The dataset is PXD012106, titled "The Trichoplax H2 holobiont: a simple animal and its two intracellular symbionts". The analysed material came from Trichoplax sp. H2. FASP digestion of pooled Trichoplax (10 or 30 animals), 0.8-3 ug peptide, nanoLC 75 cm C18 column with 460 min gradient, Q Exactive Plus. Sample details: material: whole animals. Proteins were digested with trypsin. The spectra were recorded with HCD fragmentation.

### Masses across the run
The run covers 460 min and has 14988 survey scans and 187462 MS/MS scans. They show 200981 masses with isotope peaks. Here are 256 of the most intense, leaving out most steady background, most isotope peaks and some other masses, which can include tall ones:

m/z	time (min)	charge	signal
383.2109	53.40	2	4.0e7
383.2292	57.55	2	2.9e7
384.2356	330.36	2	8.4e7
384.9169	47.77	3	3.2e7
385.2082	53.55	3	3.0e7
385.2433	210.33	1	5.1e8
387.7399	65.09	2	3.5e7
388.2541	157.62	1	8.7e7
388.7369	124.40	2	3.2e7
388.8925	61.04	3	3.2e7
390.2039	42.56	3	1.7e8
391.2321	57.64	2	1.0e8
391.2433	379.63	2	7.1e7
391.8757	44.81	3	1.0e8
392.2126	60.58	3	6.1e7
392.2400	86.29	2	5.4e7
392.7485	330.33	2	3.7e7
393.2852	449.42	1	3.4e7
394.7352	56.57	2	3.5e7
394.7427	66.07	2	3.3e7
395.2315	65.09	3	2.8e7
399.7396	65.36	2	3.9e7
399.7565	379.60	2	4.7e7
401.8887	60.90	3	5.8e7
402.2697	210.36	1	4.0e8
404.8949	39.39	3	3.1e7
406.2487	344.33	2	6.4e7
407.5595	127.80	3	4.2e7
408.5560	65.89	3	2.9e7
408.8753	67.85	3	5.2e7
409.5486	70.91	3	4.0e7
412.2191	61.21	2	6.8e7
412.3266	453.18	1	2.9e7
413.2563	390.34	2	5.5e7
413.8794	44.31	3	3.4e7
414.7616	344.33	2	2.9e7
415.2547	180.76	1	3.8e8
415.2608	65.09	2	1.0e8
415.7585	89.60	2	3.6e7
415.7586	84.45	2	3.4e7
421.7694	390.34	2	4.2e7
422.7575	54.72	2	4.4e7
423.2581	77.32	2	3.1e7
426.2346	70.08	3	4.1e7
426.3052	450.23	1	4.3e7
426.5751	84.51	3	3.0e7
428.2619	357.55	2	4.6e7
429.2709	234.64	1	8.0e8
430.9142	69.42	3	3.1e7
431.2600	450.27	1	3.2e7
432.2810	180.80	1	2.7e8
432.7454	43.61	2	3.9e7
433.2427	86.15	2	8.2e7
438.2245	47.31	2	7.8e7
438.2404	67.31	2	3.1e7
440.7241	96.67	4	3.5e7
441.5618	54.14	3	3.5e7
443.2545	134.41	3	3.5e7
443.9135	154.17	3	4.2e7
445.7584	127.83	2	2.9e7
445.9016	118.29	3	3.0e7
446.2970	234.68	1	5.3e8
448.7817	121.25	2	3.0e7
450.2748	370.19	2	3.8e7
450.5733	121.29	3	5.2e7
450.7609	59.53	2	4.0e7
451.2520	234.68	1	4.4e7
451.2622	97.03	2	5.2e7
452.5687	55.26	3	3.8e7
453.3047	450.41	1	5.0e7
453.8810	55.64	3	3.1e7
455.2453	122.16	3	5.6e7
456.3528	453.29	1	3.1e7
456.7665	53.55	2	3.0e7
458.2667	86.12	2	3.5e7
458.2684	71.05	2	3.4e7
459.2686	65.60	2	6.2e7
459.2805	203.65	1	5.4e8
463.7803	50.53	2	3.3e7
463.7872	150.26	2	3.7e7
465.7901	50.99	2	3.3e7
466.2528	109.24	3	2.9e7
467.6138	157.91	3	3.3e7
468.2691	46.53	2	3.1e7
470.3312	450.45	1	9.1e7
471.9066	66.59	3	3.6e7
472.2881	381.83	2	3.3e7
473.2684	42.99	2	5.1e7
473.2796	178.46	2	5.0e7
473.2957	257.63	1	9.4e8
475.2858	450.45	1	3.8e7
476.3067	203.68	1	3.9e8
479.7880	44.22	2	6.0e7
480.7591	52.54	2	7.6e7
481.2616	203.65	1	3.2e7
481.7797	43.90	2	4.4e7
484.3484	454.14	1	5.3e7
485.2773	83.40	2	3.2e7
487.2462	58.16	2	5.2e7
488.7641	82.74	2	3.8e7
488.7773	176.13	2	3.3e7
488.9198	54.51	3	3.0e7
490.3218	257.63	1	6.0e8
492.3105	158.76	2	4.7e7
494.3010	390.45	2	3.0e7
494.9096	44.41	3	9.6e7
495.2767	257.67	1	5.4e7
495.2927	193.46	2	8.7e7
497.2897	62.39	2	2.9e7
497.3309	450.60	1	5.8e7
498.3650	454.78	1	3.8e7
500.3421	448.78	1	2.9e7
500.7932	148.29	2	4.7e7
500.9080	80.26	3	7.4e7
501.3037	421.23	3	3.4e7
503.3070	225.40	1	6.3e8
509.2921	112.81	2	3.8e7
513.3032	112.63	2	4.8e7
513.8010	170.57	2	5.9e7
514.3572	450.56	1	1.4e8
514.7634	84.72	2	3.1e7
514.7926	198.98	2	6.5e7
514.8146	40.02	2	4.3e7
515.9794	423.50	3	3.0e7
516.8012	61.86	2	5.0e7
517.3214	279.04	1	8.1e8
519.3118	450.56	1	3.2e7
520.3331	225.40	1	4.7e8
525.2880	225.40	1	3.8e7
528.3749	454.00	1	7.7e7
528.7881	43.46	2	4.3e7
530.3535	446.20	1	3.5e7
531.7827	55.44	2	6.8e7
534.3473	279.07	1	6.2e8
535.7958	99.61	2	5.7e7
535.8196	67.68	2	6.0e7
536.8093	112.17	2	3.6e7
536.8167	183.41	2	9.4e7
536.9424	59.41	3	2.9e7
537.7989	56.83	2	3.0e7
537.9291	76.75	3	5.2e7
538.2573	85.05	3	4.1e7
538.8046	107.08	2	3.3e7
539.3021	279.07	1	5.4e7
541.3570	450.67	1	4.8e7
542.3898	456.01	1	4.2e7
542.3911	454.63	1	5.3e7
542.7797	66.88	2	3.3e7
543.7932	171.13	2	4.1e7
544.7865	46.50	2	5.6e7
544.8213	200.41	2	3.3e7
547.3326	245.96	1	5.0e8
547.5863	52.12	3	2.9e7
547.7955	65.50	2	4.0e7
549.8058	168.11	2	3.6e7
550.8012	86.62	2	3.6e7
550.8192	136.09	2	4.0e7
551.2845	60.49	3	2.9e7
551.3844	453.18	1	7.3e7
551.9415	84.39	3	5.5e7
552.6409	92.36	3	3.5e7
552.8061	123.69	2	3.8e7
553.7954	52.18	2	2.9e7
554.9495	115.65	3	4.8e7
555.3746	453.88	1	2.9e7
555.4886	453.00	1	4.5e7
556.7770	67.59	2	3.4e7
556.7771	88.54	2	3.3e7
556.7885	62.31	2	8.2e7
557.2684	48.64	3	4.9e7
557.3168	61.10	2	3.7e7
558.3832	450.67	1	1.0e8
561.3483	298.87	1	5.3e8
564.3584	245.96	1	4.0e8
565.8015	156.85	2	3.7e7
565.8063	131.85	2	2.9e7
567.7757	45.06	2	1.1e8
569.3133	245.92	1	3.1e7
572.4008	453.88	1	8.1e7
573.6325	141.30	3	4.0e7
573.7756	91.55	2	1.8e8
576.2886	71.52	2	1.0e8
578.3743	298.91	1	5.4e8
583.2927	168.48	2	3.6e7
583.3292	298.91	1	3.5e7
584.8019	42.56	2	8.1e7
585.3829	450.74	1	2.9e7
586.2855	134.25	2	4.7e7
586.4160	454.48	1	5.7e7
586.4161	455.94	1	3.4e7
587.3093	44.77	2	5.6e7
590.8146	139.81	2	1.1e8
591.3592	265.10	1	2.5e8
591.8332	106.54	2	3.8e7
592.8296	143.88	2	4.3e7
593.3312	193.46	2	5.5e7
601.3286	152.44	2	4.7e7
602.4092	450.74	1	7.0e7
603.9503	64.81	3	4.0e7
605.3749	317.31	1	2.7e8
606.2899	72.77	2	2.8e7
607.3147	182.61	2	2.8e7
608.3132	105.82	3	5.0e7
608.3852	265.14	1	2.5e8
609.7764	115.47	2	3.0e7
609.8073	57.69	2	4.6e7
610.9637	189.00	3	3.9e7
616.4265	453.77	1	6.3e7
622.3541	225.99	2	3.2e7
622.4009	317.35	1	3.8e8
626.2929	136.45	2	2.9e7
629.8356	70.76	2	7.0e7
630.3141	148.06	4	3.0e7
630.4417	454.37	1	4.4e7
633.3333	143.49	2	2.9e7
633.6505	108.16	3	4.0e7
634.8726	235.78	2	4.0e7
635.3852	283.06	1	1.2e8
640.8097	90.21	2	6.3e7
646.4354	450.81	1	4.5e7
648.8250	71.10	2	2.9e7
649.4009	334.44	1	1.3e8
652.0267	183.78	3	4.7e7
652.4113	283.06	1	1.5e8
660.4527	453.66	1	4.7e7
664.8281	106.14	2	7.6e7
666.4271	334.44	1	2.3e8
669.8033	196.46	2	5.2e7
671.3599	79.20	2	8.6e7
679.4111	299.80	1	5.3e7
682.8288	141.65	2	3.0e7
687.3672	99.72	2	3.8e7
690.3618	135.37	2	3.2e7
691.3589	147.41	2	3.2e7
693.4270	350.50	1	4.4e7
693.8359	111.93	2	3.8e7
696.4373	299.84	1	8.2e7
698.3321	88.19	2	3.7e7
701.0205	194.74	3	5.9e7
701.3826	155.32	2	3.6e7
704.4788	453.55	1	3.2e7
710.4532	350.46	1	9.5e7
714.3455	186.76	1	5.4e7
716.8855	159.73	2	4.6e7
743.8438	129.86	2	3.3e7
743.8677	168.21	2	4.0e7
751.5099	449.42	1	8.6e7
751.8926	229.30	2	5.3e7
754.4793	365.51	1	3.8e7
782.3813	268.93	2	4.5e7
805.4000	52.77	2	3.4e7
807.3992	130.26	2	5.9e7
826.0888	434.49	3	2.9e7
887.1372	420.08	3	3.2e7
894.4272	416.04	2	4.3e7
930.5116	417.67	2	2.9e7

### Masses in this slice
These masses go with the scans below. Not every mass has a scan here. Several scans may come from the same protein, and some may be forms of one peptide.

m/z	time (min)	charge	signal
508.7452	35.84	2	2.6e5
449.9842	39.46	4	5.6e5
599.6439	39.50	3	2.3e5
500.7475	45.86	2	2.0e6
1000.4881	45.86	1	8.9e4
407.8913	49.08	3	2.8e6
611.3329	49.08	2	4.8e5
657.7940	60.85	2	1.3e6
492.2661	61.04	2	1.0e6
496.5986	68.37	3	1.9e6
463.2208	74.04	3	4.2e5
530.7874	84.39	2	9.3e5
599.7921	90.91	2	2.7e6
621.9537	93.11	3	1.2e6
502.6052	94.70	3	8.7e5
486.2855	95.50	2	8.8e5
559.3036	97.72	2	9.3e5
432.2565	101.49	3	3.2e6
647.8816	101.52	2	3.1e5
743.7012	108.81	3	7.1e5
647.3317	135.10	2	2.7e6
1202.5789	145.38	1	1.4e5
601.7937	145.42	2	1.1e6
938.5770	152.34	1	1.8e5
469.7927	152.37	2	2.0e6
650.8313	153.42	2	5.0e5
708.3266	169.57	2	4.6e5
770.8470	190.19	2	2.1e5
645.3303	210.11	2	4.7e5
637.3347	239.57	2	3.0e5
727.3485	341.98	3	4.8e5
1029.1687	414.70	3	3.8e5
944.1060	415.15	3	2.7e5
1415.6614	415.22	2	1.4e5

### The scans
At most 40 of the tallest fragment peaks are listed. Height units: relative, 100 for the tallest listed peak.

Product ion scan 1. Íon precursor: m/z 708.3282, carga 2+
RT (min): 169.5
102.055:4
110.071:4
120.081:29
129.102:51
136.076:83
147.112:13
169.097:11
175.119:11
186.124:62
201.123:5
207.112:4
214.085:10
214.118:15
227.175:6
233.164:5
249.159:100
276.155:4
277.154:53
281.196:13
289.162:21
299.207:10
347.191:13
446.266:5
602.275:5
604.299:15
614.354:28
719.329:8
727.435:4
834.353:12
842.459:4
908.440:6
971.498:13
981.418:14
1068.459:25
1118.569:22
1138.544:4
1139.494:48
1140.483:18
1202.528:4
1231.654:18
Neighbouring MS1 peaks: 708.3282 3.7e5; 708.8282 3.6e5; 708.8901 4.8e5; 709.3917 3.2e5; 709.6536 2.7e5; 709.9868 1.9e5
Marked peaks:
* 175.119 = y1+ +R
* 289.162 = y2+ +N
* 604.299 = y5+ +SID
* 719.329 = y6+ +D
* 834.353 = y7+ +D
* 981.418 = y8+ +F
* 1068.459 = y9+ +S
* 1139.494 = y10+ +A
* 277.154 = b2+ +YL
* 249.159 = a2+
* 201.123 = internal SI
* 120.081 = imm(F)
* 136.076 = imm(Y)
Rank 1: YLASFDDSIDNR
Confidence: very strong, 99%

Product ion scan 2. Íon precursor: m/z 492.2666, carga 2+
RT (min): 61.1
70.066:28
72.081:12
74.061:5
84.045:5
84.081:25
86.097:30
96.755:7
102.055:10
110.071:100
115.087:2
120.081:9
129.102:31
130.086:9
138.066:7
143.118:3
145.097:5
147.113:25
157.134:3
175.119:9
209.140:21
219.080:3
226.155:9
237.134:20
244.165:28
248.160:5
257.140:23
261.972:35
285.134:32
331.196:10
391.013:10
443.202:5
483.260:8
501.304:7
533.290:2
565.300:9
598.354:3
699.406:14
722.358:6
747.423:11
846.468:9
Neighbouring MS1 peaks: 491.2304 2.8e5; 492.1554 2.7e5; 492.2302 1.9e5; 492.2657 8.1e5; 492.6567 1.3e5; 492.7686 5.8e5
Marked peaks:
* 147.113 = y1+ +K
* 244.165 = y2+ +P
* 331.196 = y3+ +S
* 598.354 = y6+ +GPI
* 699.406 = y7+ +T
* 846.468 = y8+ +F
* 285.134 = b2+ +HF
* 443.202 = b4+ +TG
* 129.102 = y1-H2O+
* 130.086 = y1-NH3+
* 226.155 = y2-H2O+
* 722.358 = b7-H2O+
* 257.140 = a2+
* 483.260 = precursor-H2O++
* 70.066 = imm(P)
* 74.061 = imm(T)
* 84.081 = imm(K-NH3)
* 86.097 = imm(L/I)
* 110.071 = imm(H)
* 120.081 = imm(F)
Rank 1: HFTGPISPK
Confidence: strong, 90%

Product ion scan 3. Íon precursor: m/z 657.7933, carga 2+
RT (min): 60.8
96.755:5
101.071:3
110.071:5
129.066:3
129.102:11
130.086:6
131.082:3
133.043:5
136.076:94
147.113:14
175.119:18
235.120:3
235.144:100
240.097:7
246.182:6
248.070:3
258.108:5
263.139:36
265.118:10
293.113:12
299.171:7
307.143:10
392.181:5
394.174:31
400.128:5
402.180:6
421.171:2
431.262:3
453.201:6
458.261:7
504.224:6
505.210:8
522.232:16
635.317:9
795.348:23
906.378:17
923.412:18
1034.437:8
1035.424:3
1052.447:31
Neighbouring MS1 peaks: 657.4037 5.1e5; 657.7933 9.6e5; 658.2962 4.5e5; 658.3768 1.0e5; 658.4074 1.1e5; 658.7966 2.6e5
Marked peaks:
* 147.113 = y1+ +K
* 307.143 = y2+ +C[+57.0215]
* 394.174 = y3+ +S
* 522.232 = y4+ +Q
* 635.317 = y5+ +L
* 795.348 = y6+ +C[+57.0215]
* 923.412 = y7+ +Q
* 1052.447 = y8+ +E
* 263.139 = b2+ +VY
* 392.181 = b3+ +E
* 129.102 = y1-H2O+
* 130.086 = y1-NH3+
* 504.224 = y4-H2O+
* 505.210 = y4-NH3+
* 906.378 = y7-NH3+
* 453.201 = y7-H2O++
* 1034.437 = y8-H2O+
* 1035.424 = y8-NH3+
* 235.144 = a2+
* 240.097 = internal EQ-H2O
* 248.070 = internal SC[+57.0215]
* 258.108 = internal EQ
* 265.118 = internal YE-CO
* 293.113 = internal YE
* 402.180 = internal QC[+57.0215]L
* 421.171 = internal YEQ
* 101.071 = imm(Q)
* 133.043 = imm(C(cam))
* 136.076 = imm(Y)
Rank 1: VYEQC[+57.0215]LQSC[+57.0215]K
Confidence: very strong, 99%

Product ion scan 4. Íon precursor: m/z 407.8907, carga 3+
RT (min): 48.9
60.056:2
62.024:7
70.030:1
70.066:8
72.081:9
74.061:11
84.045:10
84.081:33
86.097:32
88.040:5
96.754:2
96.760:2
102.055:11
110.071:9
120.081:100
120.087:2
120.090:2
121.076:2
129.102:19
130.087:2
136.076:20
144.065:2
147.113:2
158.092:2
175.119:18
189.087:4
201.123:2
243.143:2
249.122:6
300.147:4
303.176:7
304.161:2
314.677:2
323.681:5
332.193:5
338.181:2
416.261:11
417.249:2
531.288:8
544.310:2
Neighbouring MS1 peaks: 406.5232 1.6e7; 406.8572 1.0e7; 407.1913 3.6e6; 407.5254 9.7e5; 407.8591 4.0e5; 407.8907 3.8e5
Marked peaks:
* 175.119 = y1+ +R
* 303.176 = y2+ +Q
* 416.261 = y3+ +I
* 531.288 = y4+ +D
* 129.102 = b2++ +KK
* 544.310 = b5+ +ADT
* 158.092 = y1-NH3+
* 249.122 = internal TF
* 74.061 = imm(T)
* 84.045 = imm(Q-NH3)
* 84.081 = imm(K-NH3)
* 86.097 = imm(L/I)
* 88.040 = imm(D)
* 120.081 = imm(F)
Rank 1: KKADTFDIQR
Confidence: very strong, 99%

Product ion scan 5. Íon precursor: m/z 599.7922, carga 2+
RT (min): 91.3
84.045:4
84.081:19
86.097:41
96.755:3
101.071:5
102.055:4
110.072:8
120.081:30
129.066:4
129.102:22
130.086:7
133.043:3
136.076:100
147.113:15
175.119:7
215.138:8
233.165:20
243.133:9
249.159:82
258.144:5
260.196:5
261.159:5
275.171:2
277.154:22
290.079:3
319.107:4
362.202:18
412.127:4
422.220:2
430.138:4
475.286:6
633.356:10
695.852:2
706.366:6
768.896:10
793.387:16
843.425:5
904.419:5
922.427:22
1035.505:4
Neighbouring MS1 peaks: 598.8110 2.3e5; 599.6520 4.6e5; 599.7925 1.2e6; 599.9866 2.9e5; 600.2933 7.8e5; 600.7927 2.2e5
Marked peaks:
* 147.113 = y1+ +K
* 275.171 = y2+ +Q
* 362.202 = y3+ +S
* 475.286 = y4+ +L
* 633.356 = y6+ +SA
* 793.387 = y7+ +C[+57.0215]
* 922.427 = y8+ +E
* 1035.505 = y9+ +L
* 277.154 = b2+ +YL
* 129.102 = y1-H2O+
* 130.086 = y1-NH3+
* 258.144 = y2-NH3+
* 904.419 = y8-H2O+
* 249.159 = a2+
* 215.138 = internal LE-CO
* 243.133 = internal LE
* 290.079 = internal EC[+57.0215]
* 319.107 = internal C[+57.0215]SA
* 84.045 = imm(E-H2O)
* 84.081 = imm(K-NH3)
* 86.097 = imm(L/I)
* 101.071 = imm(Q)
* 102.055 = imm(E)
* 133.043 = imm(C(cam))
* 136.076 = imm(Y)
Rank 1: YLEC[+57.0215]SALSQK
Confidence: very strong, 99%

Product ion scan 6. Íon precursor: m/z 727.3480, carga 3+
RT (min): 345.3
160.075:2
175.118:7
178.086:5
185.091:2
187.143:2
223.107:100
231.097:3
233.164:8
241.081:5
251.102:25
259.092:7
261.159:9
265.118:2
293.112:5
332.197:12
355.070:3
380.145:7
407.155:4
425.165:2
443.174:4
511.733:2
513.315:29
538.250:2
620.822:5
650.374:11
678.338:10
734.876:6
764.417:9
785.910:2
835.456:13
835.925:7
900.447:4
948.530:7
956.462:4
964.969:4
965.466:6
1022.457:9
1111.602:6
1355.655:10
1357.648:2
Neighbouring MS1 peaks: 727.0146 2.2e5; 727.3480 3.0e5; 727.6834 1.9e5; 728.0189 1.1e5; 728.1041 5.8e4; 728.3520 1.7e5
Marked peaks: nothing assigned
Rank 1: no reliable match

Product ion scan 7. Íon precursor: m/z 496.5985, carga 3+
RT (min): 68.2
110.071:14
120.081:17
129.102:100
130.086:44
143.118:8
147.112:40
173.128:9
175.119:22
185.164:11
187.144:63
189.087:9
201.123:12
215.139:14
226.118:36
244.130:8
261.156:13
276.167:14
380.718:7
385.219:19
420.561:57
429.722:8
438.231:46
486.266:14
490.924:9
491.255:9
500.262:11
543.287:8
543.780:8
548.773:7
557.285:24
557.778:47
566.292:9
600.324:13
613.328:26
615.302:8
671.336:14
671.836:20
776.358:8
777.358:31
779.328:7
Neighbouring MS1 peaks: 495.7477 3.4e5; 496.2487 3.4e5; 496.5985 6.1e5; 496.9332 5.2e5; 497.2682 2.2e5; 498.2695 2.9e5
Marked peaks:
* 147.112 = y1+ +K
* 261.156 = y2+ +N
* 380.718 = y6++
* 438.231 = y7++ +D
* 420.561 = y10+++ +LRD
* 613.328 = b5+
* 557.778 = b9++
* 671.336 = b11++ +IN
* 129.102 = y1-H2O+
* 130.086 = y1-NH3+
* 244.130 = y2-NH3+
* 429.722 = y7-NH3++
* 548.773 = b9-H2O++
* 201.123 = a2+
* 490.924 = precursor-NH3+++
* 385.219 = internal DLR
* 491.255 = precursor-NH3+++ iso1
* 671.836 = b11++ iso1
Rank 1: LDLRDDRETINK
Confidence: moderate, 80%
Alternative assignments: LDRLDDRETINK (very weak, 10%)

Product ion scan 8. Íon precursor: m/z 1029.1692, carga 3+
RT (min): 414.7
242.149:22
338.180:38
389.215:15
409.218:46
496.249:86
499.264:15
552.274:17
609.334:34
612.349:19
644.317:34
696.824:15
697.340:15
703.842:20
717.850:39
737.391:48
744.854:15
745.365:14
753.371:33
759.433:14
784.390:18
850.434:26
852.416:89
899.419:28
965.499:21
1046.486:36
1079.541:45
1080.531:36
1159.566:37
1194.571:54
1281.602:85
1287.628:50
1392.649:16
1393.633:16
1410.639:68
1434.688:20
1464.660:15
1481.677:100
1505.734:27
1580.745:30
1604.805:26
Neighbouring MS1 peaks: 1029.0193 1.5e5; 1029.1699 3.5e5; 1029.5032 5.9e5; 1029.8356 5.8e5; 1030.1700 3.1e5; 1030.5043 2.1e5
Marked peaks:
* 338.180 = y2+ +YR
* 409.218 = y3+ +A
* 496.249 = y4+ +S
* 609.334 = y5+ +L
* 737.391 = y6+ +Q
* 852.416 = y7+ +D
* 965.499 = y8+ +I
* 1079.541 = y9+ +N
* 1194.571 = y10+ +D
* 1281.602 = y11+ +S
* 1410.639 = y12+ +E
* 1481.677 = y13+ +A
* 1580.745 = y14+ +V
* 499.264 = b4+
* 612.349 = b5+ +I
* 784.390 = b7+ +GD
* 899.419 = b8+ +D
* 1046.486 = b9+ +F
* 1159.566 = b10+ +L
* 1287.628 = b11+ +Q
* 644.317 = b11++
* 1434.688 = b12+ +F
* 717.850 = b12++
* 1505.734 = b13+ +A
* 753.371 = b13++
* 1604.805 = b14+ +V
* 696.824 = y12-H2O++
* 1464.660 = y13-NH3+
* 744.854 = b13-NH3++
* 242.149 = internal LQ
Rank 1: VRNEIGDDFLQFAVAESDNIDQLSAYR
Confidence: very strong, 99%
Probably co-isolated: NGSITQIPILTMPNDDITHPIPDLTGYITEGQIYVDR [z=4] - y3+ 389.215, y4+ 552.274, y7+ 850.434, y9+ 1080.531

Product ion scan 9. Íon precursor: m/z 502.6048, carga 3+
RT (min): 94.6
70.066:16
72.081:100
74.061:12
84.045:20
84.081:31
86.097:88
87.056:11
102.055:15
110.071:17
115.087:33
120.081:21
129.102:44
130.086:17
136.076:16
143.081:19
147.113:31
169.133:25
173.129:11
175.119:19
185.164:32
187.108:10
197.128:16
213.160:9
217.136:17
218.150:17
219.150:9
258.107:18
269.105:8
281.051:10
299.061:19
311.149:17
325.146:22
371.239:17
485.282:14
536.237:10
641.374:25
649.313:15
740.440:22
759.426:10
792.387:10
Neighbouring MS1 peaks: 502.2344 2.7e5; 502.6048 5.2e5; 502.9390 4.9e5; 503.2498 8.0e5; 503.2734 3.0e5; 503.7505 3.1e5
Marked peaks:
* 175.119 = y1+ +R
* 371.239 = y3+ +PV
* 485.282 = y4+ +N
* 641.374 = y6+ +GV
* 740.440 = y7+ +V
* 325.146 = b5-H2O++
* 70.066 = imm(P)
* 72.081 = imm(V)
* 84.045 = imm(Q-NH3)
* 86.097 = imm(L/I)
* 87.056 = imm(N)
* 110.071 = imm(H)
Rank 1: QLC[+57.0215]QHVVGVNPVR
Confidence: strong, 90%

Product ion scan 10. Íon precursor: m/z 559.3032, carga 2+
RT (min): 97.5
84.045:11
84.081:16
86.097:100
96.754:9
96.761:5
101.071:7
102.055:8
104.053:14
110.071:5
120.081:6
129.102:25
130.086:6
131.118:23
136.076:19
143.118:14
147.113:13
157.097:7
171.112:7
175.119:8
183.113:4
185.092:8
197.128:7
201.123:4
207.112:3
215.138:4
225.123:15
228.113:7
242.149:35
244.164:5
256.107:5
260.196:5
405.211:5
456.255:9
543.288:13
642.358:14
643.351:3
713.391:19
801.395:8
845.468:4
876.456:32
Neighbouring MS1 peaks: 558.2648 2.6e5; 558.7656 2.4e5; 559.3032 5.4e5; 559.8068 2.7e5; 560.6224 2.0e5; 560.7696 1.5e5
Marked peaks:
* 175.119 = y1+ +R
* 456.255 = y4+ +PSP
* 543.288 = y5+ +S
* 642.358 = y6+ +V
* 713.391 = y7+ +A
* 876.456 = y8+ +Y
* 242.149 = b2+ +LQ
* 405.211 = b3+ +Y
* 225.123 = b2-NH3+
* 143.118 = internal AV-CO
* 157.097 = internal SP-CO
* 171.112 = internal AV
* 185.092 = internal SP
* 84.045 = imm(Q-NH3)
* 86.097 = imm(L/I)
* 101.071 = imm(Q)
* 136.076 = imm(Y)
Rank 1: LQYAVSPSPR
Confidence: very strong, 99%

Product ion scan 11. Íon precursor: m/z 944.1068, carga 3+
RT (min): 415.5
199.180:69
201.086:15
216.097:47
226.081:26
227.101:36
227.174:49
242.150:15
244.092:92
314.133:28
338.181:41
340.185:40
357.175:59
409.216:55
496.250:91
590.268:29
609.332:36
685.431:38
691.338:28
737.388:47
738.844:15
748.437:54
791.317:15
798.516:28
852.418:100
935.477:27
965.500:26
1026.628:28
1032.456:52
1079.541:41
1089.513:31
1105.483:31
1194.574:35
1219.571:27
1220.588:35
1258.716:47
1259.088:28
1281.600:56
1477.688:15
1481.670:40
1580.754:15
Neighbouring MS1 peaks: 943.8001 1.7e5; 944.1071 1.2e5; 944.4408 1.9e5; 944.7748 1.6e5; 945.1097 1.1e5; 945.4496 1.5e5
Relative to scan 8, the neutral mass is about 255.19 Da lighter. Recurring here: scan 8's y6+, y7+, y8+, y9+, y10+, y11+, y13+ and y14+. Moved by the same mass: scan 8's b9+ to 791.317 (b7+ here), b11+ to 1032.456 (b9+ here).
Marked peaks:
* 338.181 = y2+ +YR
* 409.216 = y3+ +A
* 496.250 = y4+ +S
* 609.332 = y5+ +L
* 737.388 = y6+ +Q
* 852.418 = y7+ +D
* 965.500 = y8+ +I
* 1079.541 = y9+ +N
* 1194.574 = y10+ +D
* 1281.600 = y11+ +S
* 1481.670 = y13+ +AE
* 1580.754 = y14+ +V
* 244.092 = b2+ +NE
* 357.175 = b3+ +I
* 791.317 = b7+
* 1032.456 = b9+ +LQ
* 226.081 = b2-H2O+
* 216.097 = a2+
* 201.086 = internal AE
* 242.150 = internal LQ
Rank 1: NEIGDDFLQFAVAESDNIDQLSAYR
Confidence: very strong, 99%

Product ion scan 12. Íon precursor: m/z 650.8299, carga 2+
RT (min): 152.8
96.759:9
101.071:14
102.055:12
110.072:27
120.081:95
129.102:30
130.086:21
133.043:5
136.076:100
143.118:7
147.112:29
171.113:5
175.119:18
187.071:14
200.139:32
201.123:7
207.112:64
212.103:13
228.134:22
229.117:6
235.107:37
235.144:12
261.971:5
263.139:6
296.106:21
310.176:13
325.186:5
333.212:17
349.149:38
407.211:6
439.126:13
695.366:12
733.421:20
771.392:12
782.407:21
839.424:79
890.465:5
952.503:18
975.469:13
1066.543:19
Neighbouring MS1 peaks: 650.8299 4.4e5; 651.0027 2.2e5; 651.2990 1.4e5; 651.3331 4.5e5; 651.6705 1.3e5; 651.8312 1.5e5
Marked peaks:
* 147.112 = y1+ +K
* 333.212 = y3+ +SV
* 695.366 = y7+
* 782.407 = y8+ +S
* 839.424 = y9+ +G
* 952.503 = y10+ +L
* 1066.543 = y11+ +N
* 235.107 = b2+ +AY
* 349.149 = b3+ +N
* 129.102 = y1-H2O+
* 130.086 = y1-NH3+
* 207.112 = a2+
* 143.118 = internal LG-CO
* 171.113 = internal LG
* 200.139 = internal NL-CO
* 228.134 = internal NL
* 120.081 = imm(F)
* 136.076 = imm(Y)
Rank 1: AYNLGSGTGFSVK
Confidence: very strong, 99%

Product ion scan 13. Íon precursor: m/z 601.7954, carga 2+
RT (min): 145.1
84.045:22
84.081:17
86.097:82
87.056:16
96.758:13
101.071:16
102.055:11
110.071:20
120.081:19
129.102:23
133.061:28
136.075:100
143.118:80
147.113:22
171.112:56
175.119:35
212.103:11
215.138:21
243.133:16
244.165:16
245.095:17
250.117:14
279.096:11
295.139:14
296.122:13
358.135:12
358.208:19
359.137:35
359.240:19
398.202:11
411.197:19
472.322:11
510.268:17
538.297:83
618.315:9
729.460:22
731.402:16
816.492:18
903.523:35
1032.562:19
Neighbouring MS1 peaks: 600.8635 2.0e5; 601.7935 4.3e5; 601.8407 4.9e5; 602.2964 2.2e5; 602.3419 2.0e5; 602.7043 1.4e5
Marked peaks:
* 133.061 = y1+ +N
* 296.122 = y2+ +Y
* 212.103 = b2+ +NP
* 411.197 = b4+ +AQ
* 510.268 = b5+ +V
* 279.096 = y2-NH3+
* 87.056 = a1+
* 398.202 = internal PSVN
* 84.045 = imm(Q-NH3)
* 101.071 = imm(Q)
* 136.075 = imm(Y)
Rank 1: NPAQVPSVNYN
Confidence: very strong, 99%
Probably co-isolated: AVESSGSIIAIR [z=2] - b2+ 171.112, y1+ 175.119, y3+ 359.240, y4+ 472.322, y7+ 729.460, y8+ 816.492, y9+ 903.523, y10+ 1032.562

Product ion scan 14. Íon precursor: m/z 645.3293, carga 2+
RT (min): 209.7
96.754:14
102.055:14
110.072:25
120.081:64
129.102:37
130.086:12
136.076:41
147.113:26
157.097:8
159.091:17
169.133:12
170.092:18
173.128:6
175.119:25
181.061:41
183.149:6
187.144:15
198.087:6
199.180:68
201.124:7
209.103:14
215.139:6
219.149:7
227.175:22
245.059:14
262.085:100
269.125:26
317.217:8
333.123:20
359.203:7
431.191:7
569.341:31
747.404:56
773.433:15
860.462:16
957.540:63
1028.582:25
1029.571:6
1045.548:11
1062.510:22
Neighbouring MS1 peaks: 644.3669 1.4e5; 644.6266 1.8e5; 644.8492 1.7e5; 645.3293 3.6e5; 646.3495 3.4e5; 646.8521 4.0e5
Marked peaks:
* 147.113 = y1+ +K
* 317.217 = y3+ +GL
* 747.404 = y7+
* 957.540 = y9+ +PI
* 1028.582 = y10+ +A
* 262.085 = b2+ +NM[+15.9949]
* 333.123 = b3+ +A
* 129.102 = y1-H2O+
* 130.086 = y1-NH3+
* 198.087 = b2-CH4SO+
* 245.059 = b2-NH3+
* 269.125 = b3-CH4SO+
* 431.191 = internal PFAD
* 120.081 = imm(F)
Rank 1: NM[+15.9949]APIPFADGLK
Confidence: strong, 90%

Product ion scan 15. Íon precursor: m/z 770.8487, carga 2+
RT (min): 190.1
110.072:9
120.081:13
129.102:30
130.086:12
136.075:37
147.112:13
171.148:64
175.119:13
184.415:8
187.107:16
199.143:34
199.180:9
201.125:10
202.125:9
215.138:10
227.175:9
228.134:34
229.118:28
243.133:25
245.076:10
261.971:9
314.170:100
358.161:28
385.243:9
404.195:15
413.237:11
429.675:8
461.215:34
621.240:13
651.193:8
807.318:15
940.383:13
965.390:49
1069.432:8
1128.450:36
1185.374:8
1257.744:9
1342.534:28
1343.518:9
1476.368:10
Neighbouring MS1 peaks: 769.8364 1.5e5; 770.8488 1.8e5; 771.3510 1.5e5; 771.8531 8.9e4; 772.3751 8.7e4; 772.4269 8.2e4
Marked peaks:
* 147.112 = y1+ +K
* 404.195 = y3+ +PC[+57.0215]
* 461.215 = y4+ +G
* 621.240 = y5+ +C[+57.0215]
* 807.318 = y6+ +W
* 965.390 = y8+ +SA
* 1128.450 = y9+ +Y
* 1342.534 = y11+ +DV
* 199.143 = b2+ +VV
* 314.170 = b3+ +D
* 413.237 = b4+ +V
* 129.102 = y1-H2O+
* 130.086 = y1-NH3+
* 171.148 = a2+
* 385.243 = a4+
* 136.075 = imm(Y)
Rank 1: VVDVYSAWC[+57.0215]GPC[+57.0215]K
Confidence: very strong, 99%

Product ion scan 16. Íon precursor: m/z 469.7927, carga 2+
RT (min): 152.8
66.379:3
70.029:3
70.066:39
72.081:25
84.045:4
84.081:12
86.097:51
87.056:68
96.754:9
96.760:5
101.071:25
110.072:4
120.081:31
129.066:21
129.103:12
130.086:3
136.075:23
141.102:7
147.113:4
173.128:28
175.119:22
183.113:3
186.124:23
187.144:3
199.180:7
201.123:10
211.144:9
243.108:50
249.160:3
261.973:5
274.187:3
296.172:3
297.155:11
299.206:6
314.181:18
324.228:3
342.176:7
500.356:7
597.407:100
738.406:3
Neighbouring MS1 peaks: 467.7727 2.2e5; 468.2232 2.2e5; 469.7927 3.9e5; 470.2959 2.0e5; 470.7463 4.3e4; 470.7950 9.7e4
Marked peaks:
* 175.119 = y1+ +R
* 274.187 = y2+ +V
* 500.356 = y4+ +LL
* 597.407 = y5+ +P
* 299.206 = y5++
* 129.066 = b2+ +GA
* 243.108 = b3+ +N
* 342.176 = b4+ +V
* 101.071 = a2+
* 314.181 = a4+
* 211.144 = internal PL
* 324.228 = internal PLL
* 70.066 = imm(P)
* 72.081 = imm(V)
* 86.097 = imm(L/I)
* 87.056 = imm(N)
Rank 1: GANVPLLVR
Confidence: very strong, 99%

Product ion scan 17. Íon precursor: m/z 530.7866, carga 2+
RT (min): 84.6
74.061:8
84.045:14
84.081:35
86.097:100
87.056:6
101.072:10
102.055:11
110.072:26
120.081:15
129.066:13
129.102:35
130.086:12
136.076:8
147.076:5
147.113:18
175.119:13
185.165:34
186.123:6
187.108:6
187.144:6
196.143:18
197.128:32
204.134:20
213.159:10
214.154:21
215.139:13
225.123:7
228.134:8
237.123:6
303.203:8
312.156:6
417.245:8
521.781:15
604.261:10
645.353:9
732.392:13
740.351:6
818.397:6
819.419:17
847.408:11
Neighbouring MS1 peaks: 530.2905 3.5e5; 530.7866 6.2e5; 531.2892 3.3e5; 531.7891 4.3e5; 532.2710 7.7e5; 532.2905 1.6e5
Marked peaks:
* 147.113 = y1+ +K
* 204.134 = y2+ +G
* 303.203 = y3+ +V
* 417.245 = y4+ +N
* 645.353 = y6+ +DL
* 732.392 = y7+ +S
* 819.419 = y8+ +S
* 129.102 = y1-H2O+
* 130.086 = y1-NH3+
* 186.123 = y2-H2O+
* 187.108 = y2-NH3+
* 225.123 = b2-NH3+
* 312.156 = b3-NH3+
* 740.351 = b7-H2O+
* 101.072 = a1+
* 214.154 = a2+
* 521.781 = precursor-H2O++
* 228.134 = internal LN
* 84.045 = imm(Q-NH3)
* 84.081 = imm(K-NH3)
* 86.097 = imm(L/I)
* 87.056 = imm(N)
Rank 1: QISSDLNVGK
Confidence: very strong, 99%

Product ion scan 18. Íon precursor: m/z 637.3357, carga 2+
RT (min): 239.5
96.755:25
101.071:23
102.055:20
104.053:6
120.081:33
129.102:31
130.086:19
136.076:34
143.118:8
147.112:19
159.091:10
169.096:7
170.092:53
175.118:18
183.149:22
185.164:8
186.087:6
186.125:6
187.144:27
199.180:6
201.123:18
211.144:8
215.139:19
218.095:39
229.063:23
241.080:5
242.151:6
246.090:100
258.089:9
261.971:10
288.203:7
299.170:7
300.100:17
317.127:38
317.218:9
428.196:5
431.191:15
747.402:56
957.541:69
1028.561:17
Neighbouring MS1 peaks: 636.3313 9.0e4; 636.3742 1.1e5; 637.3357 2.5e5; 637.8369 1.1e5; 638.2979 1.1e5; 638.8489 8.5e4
Relative to scan 14, the neutral mass is about 15.99 Da lighter. Shared peaks include that scan's y1+, y3+, y7+ and y9+. Moved by the same mass: that scan's b2+ to 246.090, b3+ to 317.127.
Marked peaks:
* 147.112 = y1+ +K
* 317.218 = y3+ +GL
* 747.402 = y7+
* 957.541 = y9+ +PI
* 246.090 = b2+ +NM
* 317.127 = b3+ +A
* 129.102 = y1-H2O+
* 130.086 = y1-NH3+
* 229.063 = b2-NH3+
* 300.100 = b3-NH3+
* 218.095 = a2+
* 169.096 = internal AP
* 183.149 = internal PI-CO
* 211.144 = internal PI
* 431.191 = internal PFAD
* 104.053 = imm(M)
* 120.081 = imm(F)
Rank 1: NMAPIPFADGLK
Confidence: strong, 90%

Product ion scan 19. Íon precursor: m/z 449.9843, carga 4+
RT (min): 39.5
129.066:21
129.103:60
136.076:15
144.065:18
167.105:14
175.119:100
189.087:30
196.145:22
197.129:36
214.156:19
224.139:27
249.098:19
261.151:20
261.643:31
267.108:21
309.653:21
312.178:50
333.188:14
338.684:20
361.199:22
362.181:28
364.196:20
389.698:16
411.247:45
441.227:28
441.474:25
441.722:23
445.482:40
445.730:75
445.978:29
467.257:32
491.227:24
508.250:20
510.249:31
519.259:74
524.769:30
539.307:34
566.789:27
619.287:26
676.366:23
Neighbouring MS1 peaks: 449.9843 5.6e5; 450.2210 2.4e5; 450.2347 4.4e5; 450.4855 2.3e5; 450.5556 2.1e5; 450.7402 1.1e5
Marked peaks:
* 175.119 = y1+ +R
* 312.178 = y2+ +H
* 411.247 = y3+ +V
* 539.307 = y4+ +Q
* 676.366 = y5+ +H
* 338.684 = y5++
* 467.257 = y7++ +KE
* 524.769 = y8++ +D
* 519.259 = y12+++
* 389.698 = y12++++
* 508.250 = b4+
* 261.643 = y4-NH3++
* 224.139 = b2-H2O+
* 361.199 = b3-H2O+
* 362.181 = b3-NH3+
* 491.227 = b4-NH3+
* 619.287 = b5-NH3+
* 309.653 = b5-H2O++
* 214.156 = a2+
* 445.482 = precursor-H2O++++
* 445.730 = precursor-NH3++++
* 249.098 = internal HE-H2O
* 267.108 = internal HE
* 445.978 = precursor-NH3++++ iso1
Rank 1: QIHEQLDKEHQVHR
Confidence: very strong, 99%

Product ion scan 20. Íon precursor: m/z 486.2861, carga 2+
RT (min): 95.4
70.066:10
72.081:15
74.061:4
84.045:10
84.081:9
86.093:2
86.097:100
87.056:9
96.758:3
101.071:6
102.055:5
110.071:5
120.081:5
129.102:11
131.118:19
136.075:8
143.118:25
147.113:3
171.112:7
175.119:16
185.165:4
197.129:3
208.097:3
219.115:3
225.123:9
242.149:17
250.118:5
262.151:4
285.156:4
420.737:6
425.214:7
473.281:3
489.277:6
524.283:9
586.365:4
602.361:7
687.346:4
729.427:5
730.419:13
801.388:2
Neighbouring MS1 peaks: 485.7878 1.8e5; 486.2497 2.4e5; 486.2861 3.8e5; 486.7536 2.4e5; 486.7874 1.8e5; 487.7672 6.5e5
Marked peaks:
* 175.119 = y1+ +R
* 262.151 = y2+ +S
* 489.277 = y4+ +NL
* 602.361 = y5+ +L
* 730.419 = y6+ +Q
* 242.149 = b2+ +LQ
* 420.737 = y7-H2O++
* 225.123 = b2-NH3+
* 84.045 = imm(Q-NH3)
* 86.097 = imm(L/I)
* 87.056 = imm(N)
* 101.071 = imm(Q)
Rank 1: LQQLNLSR
Confidence: very strong, 99%
Probably co-isolated: GLNYVYSR [z=2] - b2+ 171.112, b3+ 285.156, y3+ 425.214, y4+ 524.283, y5+ 687.346, y6+ 801.388

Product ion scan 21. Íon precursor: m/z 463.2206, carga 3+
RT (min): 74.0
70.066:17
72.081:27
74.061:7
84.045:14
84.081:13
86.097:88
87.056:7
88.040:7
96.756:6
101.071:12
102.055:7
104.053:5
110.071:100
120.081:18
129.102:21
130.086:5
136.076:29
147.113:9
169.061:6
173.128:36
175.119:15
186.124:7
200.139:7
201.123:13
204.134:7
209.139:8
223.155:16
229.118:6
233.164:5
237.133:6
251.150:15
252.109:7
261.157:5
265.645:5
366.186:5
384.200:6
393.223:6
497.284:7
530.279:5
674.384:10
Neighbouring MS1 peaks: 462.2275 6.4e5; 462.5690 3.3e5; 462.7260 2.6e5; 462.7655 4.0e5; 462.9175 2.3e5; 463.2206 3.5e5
Marked peaks:
* 175.119 = y1+ +R
* 393.223 = y3+ +FA
* 530.279 = y4+ +H
* 265.645 = y4++
* 252.109 = b2+ +HN
* 84.045 = imm(Q-NH3)
* 86.097 = imm(L/I)
* 87.056 = imm(N)
* 88.040 = imm(D)
* 101.071 = imm(Q)
* 110.071 = imm(H)
* 120.081 = imm(F)
* 136.076 = imm(Y)
Rank 1: HNIQDYSHFAR
Confidence: strong, 90%

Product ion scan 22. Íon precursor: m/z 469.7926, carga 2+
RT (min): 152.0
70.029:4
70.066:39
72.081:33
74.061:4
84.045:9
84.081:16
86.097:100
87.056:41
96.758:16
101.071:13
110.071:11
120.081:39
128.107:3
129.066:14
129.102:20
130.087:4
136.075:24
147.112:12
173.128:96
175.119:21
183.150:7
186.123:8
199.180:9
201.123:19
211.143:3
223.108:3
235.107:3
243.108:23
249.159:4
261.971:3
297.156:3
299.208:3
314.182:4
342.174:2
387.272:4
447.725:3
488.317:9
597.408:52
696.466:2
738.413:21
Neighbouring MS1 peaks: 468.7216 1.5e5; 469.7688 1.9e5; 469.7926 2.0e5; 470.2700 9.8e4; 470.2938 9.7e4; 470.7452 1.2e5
The same precursor as scan 16. Recurring here: scan 16's b2+, b3+, b4+, y1+, y5+ and y5++.
Marked peaks:
* 175.119 = y1+ +R
* 387.272 = y3+ +LV
* 597.408 = y5+ +PL
* 299.208 = y5++
* 129.066 = b2+ +GA
* 243.108 = b3+ +N
* 342.174 = b4+ +V
* 101.071 = a2+
* 314.182 = a4+
* 183.150 = internal PL-CO
* 211.143 = internal PL
* 70.066 = imm(P)
* 72.081 = imm(V)
* 86.097 = imm(L/I)
* 87.056 = imm(N)
Rank 1: GANVPLLVR
Confidence: very strong, 99%

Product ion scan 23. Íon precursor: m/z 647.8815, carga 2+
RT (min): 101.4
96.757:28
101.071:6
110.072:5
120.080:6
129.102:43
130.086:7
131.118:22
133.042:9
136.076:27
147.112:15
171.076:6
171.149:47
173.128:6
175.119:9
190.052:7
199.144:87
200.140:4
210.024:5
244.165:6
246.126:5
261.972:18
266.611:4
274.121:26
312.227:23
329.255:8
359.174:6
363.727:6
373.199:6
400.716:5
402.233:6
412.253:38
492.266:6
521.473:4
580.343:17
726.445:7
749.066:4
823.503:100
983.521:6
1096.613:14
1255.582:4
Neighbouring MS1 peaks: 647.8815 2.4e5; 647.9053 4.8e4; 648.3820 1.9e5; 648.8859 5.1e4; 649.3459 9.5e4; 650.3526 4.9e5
Marked peaks:
* 147.112 = y1+ +K
* 244.165 = y2+ +P
* 726.445 = y7+
* 363.727 = y7++
* 823.503 = y8+ +P
* 412.253 = y8++
* 983.521 = y9+ +C[+57.0215]
* 492.266 = y9++
* 1096.613 = y10+ +L
* 199.144 = b2+ +VV
* 312.227 = b3+ +L
* 129.102 = y1-H2O+
* 130.086 = y1-NH3+
* 171.149 = a2+
* 246.126 = internal LC[+57.0215]-CO
* 274.121 = internal LC[+57.0215]
* 580.343 = internal PPAVSK
* 133.042 = imm(C(cam))
Rank 1: VVLC[+57.0215]PPAVSKPK
Confidence: very strong, 99%

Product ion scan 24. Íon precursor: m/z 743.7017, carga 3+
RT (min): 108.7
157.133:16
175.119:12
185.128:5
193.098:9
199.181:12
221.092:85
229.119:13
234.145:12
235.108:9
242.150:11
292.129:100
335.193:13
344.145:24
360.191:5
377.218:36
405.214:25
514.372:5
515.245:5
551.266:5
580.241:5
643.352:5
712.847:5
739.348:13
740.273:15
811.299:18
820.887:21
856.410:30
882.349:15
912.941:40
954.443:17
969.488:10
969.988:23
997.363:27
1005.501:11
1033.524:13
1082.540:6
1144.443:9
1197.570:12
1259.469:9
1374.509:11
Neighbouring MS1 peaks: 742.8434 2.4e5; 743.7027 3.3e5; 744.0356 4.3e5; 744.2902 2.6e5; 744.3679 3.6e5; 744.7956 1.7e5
Marked peaks:
* 234.145 = y2+ +SK
* 335.193 = y3+ +T
* 551.266 = y5+ +SE
* 739.348 = y7+ +ST
* 954.443 = y9+ +SQ
* 1082.540 = y10+ +K
* 1197.570 = y11+ +D
* 712.847 = y13++ +NI
* 820.887 = y15++ +SE
* 856.410 = y16++ +A
* 912.941 = y17++ +I
* 969.488 = y18++ +I
* 1033.524 = y20++ +GA
* 221.092 = b2+ +YG
* 292.129 = b3+ +A
* 405.214 = b4+ +I
* 193.098 = a2+
* 377.218 = a4+
* 157.133 = internal AI-CO
* 185.128 = internal AI
* 242.150 = internal GAI
* 969.988 = y18++ iso1
Rank 1: YGAIIASENIDKSQSTSETSK
Confidence: very strong, 99%
Probably co-isolated: IDDFDAAC[+57.0215]SAC[+57.0215]DK [z=2] - b2+ 229.119, b3+ 344.145, y5+ 580.241, y6+ 740.273, y8+ 882.349, y10+ 1144.443, y11+ 1259.469

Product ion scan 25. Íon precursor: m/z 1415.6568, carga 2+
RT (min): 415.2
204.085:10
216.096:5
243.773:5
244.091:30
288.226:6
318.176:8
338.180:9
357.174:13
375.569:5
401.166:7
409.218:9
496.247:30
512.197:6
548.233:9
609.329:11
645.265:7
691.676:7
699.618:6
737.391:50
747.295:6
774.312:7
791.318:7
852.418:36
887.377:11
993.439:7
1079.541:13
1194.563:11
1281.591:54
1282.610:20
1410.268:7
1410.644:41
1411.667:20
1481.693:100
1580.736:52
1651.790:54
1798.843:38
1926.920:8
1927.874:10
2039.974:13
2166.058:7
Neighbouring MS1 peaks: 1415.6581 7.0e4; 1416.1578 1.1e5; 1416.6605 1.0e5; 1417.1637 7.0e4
Same neutral mass as scan 11, at another charge and at about the same time. Shared peaks include scan 11's y5+, y6+, y7+, y9+, y10+, y11+, y13+ and y14+.
Marked peaks:
* 338.180 = y2+ +YR
* 409.218 = y3+ +A
* 496.247 = y4+ +S
* 609.329 = y5+ +L
* 737.391 = y6+ +Q
* 852.418 = y7+ +D
* 1079.541 = y9+ +NI
* 1194.563 = y10+ +D
* 1281.591 = y11+ +S
* 1410.644 = y12+ +E
* 1481.693 = y13+ +A
* 1580.736 = y14+ +V
* 1651.790 = y15+ +A
* 1798.843 = y16+ +F
* 1926.920 = y17+ +Q
* 2039.974 = y18+ +L
* 244.091 = b2+ +NE
* 357.174 = b3+ +I
* 791.318 = b7+
* 512.197 = b5-NH3+
* 887.377 = b8-NH3+
* 216.096 = a2+
* 318.176 = internal FAV
* 401.166 = internal IGDD
Rank 1: NEIGDDFLQFAVAESDNIDQLSAYR
Confidence: very strong, 99%

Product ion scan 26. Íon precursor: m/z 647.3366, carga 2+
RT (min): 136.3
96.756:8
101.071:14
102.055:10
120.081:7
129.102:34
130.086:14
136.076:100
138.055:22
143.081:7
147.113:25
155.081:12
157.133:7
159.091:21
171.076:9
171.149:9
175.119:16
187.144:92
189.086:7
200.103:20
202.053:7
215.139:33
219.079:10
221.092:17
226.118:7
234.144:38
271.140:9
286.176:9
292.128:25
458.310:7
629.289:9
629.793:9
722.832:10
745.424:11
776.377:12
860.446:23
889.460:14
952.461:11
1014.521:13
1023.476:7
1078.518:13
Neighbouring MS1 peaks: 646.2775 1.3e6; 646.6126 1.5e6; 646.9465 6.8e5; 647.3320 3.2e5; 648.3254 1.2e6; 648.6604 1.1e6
Relative to scan 24, this peptide measures about 935.42 Da lighter. Shared peaks include scan 24's b2+ and b3+. Shifted by that mass: that scan's y10+ to 147.113 (y1+ here).
Marked peaks:
* 147.113 = y1+ +K
* 776.377 = y7+
* 889.460 = y8+ +I
* 221.092 = b2+ +YG
* 292.128 = b3+ +A
* 129.102 = y1-H2O+
* 130.086 = y1-NH3+
* 1014.521 = b10-H2O+
* 102.055 = imm(E)
* 136.076 = imm(Y)
Rank 1: YGAIIASENIDK
Confidence: strong, 90%

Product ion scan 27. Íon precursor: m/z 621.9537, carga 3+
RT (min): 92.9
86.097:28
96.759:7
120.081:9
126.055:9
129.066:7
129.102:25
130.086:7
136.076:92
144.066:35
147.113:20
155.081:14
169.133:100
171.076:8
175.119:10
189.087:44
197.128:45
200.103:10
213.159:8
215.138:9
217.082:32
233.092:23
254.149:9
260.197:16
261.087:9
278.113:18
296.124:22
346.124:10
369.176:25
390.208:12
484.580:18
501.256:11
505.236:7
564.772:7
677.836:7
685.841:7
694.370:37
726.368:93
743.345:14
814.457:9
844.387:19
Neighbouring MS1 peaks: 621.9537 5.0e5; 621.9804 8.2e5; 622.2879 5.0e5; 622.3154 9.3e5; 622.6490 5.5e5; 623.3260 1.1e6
Marked peaks:
* 175.119 = y1+ +R
* 390.208 = y3+ +SQ
* 505.236 = y4+ +D
* 743.345 = y6+ +TH
* 844.387 = y7+ +T
* 564.772 = y10++ +GNL
* 685.841 = y12++ +EI
* 278.113 = b2+ +YN
* 261.087 = b2-NH3+
* 346.124 = internal SEE
* 86.097 = imm(L/I)
* 136.076 = imm(Y)
Rank 1: YNSEEIGNLTTHDSQR
Confidence: very strong, 99%

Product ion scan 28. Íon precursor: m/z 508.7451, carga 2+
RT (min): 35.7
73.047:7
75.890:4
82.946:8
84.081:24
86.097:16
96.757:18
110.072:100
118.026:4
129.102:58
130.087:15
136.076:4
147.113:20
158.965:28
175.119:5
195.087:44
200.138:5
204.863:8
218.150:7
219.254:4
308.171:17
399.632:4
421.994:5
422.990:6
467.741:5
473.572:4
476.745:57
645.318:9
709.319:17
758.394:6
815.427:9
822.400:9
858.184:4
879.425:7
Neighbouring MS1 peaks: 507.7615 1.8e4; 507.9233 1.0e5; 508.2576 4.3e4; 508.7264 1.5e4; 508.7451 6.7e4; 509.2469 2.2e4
Marked peaks:
* 147.113 = y1+ +K
* 218.150 = y2+ +A
* 709.319 = y7+
* 822.400 = y8+ +I
* 879.425 = y9+ +G
* 195.087 = b2+ +HG
* 308.171 = b3+ +I
* 129.102 = y1-H2O+
* 130.087 = y1-NH3+
* 200.138 = y2-H2O+
* 645.318 = y7-CH4SO+
* 815.427 = y9-CH4SO+
* 476.745 = precursor-CH4SO++
* 84.081 = imm(K-NH3)
* 86.097 = imm(L/I)
* 110.072 = imm(H)
Rank 1: HGISAEGM[+15.9949]AK
Confidence: very strong, 99%

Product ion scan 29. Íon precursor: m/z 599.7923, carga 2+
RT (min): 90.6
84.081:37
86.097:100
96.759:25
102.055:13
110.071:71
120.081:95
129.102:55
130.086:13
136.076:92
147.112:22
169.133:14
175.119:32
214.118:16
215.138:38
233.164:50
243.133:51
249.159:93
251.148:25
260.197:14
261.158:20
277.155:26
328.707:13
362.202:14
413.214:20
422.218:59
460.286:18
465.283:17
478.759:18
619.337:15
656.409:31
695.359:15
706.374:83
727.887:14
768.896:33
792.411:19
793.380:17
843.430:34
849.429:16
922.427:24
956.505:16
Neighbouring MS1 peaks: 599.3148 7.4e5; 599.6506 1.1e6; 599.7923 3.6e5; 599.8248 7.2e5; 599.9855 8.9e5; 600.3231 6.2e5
The same precursor as scan 5. Shared peaks include scan 5's b2+, y1+, y3+, y7+ and y8+.
Marked peaks:
* 147.112 = y1+ +K
* 362.202 = y3+ +SQ
* 793.380 = y7+
* 922.427 = y8+ +E
* 277.155 = b2+ +YL
* 129.102 = y1-H2O+
* 130.086 = y1-NH3+
* 249.159 = a2+
* 84.081 = imm(K-NH3)
* 86.097 = imm(L/I)
* 102.055 = imm(E)
* 136.076 = imm(Y)
Rank 1: YLEC[+57.0215]SALSQK
Confidence: strong, 90%

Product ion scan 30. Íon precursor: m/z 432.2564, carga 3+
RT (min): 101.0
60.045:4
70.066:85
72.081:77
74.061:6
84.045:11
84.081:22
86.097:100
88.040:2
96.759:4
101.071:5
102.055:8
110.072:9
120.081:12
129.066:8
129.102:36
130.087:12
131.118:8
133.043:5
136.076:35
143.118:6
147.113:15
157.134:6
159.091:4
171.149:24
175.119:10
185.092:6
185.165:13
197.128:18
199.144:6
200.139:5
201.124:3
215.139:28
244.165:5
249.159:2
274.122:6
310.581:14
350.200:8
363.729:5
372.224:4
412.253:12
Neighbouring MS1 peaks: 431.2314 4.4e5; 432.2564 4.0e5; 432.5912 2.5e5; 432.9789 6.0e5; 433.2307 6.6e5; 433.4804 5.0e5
Same neutral mass as scan 23, at another charge and at about the same time. The peaks in common include scan 23's b2+, y1+, y2+, y7++ and y8++.
Marked peaks:
* 147.113 = y1+ +K
* 74.061 = y1++
* 244.165 = y2+ +P
* 363.729 = y7++
* 412.253 = y8++ +P
* 199.144 = b2+ +VV
* 129.102 = y1-H2O+
* 130.087 = y1-NH3+
* 171.149 = a2+
* 274.122 = internal LC[+57.0215]
* 60.045 = imm(S)
* 70.066 = imm(P)
* 72.081 = imm(V)
* 84.081 = imm(K-NH3)
* 86.097 = imm(L/I)
* 133.043 = imm(C(cam))
Rank 1: VVLC[+57.0215]PPAVSKPK
Confidence: strong, 90%

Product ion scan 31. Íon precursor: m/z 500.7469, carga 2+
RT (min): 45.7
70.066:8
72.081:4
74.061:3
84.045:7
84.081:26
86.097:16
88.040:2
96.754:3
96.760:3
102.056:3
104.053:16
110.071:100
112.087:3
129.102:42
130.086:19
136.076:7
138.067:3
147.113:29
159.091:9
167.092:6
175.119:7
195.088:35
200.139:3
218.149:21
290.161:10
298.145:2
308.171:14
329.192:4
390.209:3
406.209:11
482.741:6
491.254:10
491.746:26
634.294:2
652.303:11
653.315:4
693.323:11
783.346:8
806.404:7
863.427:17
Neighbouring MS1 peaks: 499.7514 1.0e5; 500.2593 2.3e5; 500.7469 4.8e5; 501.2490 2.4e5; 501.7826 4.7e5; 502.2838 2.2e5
Relative to scan 28, this peptide measures about 16.00 Da lighter. The peaks in common include scan 28's b2+, b3+, y1+ and y2+. Moved by the same mass: that scan's y7+ to 693.323, y8+ to 806.404, y9+ to 863.427.
Marked peaks:
* 147.113 = y1+ +K
* 218.149 = y2+ +A
* 406.209 = y4+ +GM
* 693.323 = y7+ +SAE
* 806.404 = y8+ +I
* 863.427 = y9+ +G
* 195.088 = b2+ +HG
* 308.171 = b3+ +I
* 298.145 = b6++ +SAE
* 652.303 = b7+ +G
* 783.346 = b8+ +M
* 129.102 = y1-H2O+
* 130.086 = y1-NH3+
* 200.139 = y2-H2O+
* 290.161 = b3-H2O+
* 634.294 = b7-H2O+
* 167.092 = a2+
* 491.746 = precursor-H2O++
* 84.045 = imm(E-H2O)
* 84.081 = imm(K-NH3)
* 86.097 = imm(L/I)
* 102.056 = imm(E)
* 104.053 = imm(M)
* 110.071 = imm(H)
Rank 1: HGISAEGMAK
Confidence: very strong, 99%

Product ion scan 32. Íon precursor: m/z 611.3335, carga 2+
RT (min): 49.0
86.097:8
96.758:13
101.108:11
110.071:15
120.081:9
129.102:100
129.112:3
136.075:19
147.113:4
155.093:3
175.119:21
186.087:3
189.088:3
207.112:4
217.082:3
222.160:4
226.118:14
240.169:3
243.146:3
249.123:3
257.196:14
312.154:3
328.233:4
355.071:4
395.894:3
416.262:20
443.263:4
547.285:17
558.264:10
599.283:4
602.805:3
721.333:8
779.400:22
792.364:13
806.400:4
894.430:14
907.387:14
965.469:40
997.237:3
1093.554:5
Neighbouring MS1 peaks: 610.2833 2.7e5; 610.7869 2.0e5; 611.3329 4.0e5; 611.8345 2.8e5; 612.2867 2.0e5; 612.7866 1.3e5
Marked peaks:
* 175.119 = y1+ +R
* 416.262 = y3+ +IQ
* 779.400 = y6+ +TFD
* 894.430 = y7+ +D
* 965.469 = y8+ +A
* 1093.554 = y9+ +K
* 547.285 = y9++
* 257.196 = b2+ +KK
* 328.233 = b3+ +A
* 443.263 = b4+ +D
* 806.400 = b7+ +TFD
* 240.169 = b2-NH3+
* 101.108 = a1+
* 189.088 = internal DT-CO
* 217.082 = internal DT
* 249.123 = internal TF
* 86.097 = imm(L/I)
* 120.081 = imm(F)
* 129.112 = imm(R)
Rank 1: KKADTFDIQR
Confidence: very strong, 99%

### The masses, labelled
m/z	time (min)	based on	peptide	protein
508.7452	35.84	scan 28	HGISAEGM[+15.9949]AK	Magnesium transporter protein 1 (B3SD56)
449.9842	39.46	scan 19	QIHEQLDKEHQVHR	Thioredoxin domain-containing protein (B3RRV0)
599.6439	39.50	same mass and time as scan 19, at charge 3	QIHEQLDKEHQVHR	Thioredoxin domain-containing protein (B3RRV0)
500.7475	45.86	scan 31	HGISAEGMAK	Magnesium transporter protein 1 (B3SD56)
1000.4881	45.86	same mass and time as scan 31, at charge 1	HGISAEGMAK	Magnesium transporter protein 1 (B3SD56)
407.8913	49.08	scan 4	KKADTFDIQR	Magnesium transporter protein 1 (B3SD56)
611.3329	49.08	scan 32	KKADTFDIQR	Magnesium transporter protein 1 (B3SD56)
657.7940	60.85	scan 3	VYEQC[+57.0215]LQSC[+57.0215]K	Low molecular weight phosphotyrosine protein phosphatase (B3RLD4)
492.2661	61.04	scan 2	HFTGPISPK	Ropporin-1-like protein (B3S7U1)
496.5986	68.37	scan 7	LDLRDDRETINK (uncertain)	Rac1 protein (B3RJ81), if the peptide is right
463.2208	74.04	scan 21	HNIQDYSHFAR	Low molecular weight phosphotyrosine protein phosphatase (B3RLD4)
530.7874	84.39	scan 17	QISSDLNVGK	Elongation factor Ts, mitochondrial (B3RRU7)
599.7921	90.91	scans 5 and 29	YLEC[+57.0215]SALSQK	Rac1 protein (B3RJ81)
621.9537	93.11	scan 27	YNSEEIGNLTTHDSQR	Elongation factor Ts, mitochondrial (B3RRU7)
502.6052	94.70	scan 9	QLC[+57.0215]QHVVGVNPVR	Elongation factor Ts, mitochondrial (B3RRU7)
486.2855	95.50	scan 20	LQQLNLSR	Elongation factor Ts, mitochondrial (B3RRU7)
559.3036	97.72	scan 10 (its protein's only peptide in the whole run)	LQYAVSPSPR	Tubulin alpha chain (B3SC83) (rests on one peptide)
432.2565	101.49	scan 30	VVLC[+57.0215]PPAVSKPK	Rac1 protein (B3RJ81)
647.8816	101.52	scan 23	VVLC[+57.0215]PPAVSKPK	Rac1 protein (B3RJ81)
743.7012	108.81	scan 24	YGAIIASENIDKSQSTSETSK	Elongation factor Ts, mitochondrial (B3RRU7)
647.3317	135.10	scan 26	YGAIIASENIDK	Elongation factor Ts, mitochondrial (B3RRU7)
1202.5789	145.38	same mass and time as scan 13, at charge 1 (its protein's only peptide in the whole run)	NPAQVPSVNYN	MotA/TolQ/ExbB proton channel domain-containing protein (B3S0E3) (rests on one peptide)
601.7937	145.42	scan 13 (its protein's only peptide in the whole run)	NPAQVPSVNYN	MotA/TolQ/ExbB proton channel domain-containing protein (B3S0E3) (rests on one peptide)
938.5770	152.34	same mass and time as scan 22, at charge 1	GANVPLLVR	Thioredoxin domain-containing protein (B3RRV0)
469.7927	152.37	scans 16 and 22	GANVPLLVR	Thioredoxin domain-containing protein (B3RRV0)
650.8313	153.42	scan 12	AYNLGSGTGFSVK	UDP-glucose 4-epimerase (B3S254)
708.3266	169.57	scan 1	YLASFDDSIDNR	Ropporin-1-like protein (B3S7U1)
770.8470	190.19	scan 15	VVDVYSAWC[+57.0215]GPC[+57.0215]K	Thioredoxin domain-containing protein (B3RRV0)
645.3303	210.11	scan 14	NM[+15.9949]APIPFADGLK	Rac1 protein (B3RJ81)
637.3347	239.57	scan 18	NMAPIPFADGLK	Rac1 protein (B3RJ81)
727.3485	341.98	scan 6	unassigned	-
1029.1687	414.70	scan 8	VRNEIGDDFLQFAVAESDNIDQLSAYR	Thioredoxin domain-containing protein (B3RRV0)
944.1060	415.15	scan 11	NEIGDDFLQFAVAESDNIDQLSAYR	Thioredoxin domain-containing protein (B3RRV0)
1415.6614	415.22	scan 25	NEIGDDFLQFAVAESDNIDQLSAYR	Thioredoxin domain-containing protein (B3RRV0)

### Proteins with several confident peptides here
- Scans 1 and 2: 2 peptides of Ropporin-1-like protein (TRIADDRAFT_60293, B3S7U1, Trichoplax adhaerens). These scans cover residues 176-187 and 211-219 of its 224 residues.
- Scans 3 and 21: 2 peptides of Low molecular weight phosphotyrosine protein phosphatase (TRIADDRAFT_51967, B3RLD4, Trichoplax adhaerens). These scans cover residues 46-56 and 121-130 of its 141 residues.
- Scans 4, 28, 31 and 32: 2 peptides of Magnesium transporter protein 1 (TRIADDRAFT_33726, B3SD56, Trichoplax adhaerens). These scans cover residues 114-133 of its 328 residues.
- Scans 5, 14, 18, 23, 29 and 30: 3 peptides of Rac1 protein (TRIADDRAFT_49573, B3RJ81, Trichoplax adhaerens). These scans cover residues 133-144, 154-163 and 175-186 of its 197 residues. Scan 7 may belong here too.
- Scans 8, 11, 15, 16, 19, 22 and 25: 5 peptides of Thioredoxin domain-containing protein (TRIADDRAFT_22954, B3RRV0, Trichoplax adhaerens). These scans cover residues 1-13, 22-48 and 69-91 of its 129 residues.
- Scans 9, 17, 20, 24, 26 and 27: 6 peptides of Elongation factor Ts, mitochondrial (TRIADDRAFT_23029, B3RRU7, Trichoplax adhaerens). These scans cover residues 129-144 and 187-238 of its 293 residues.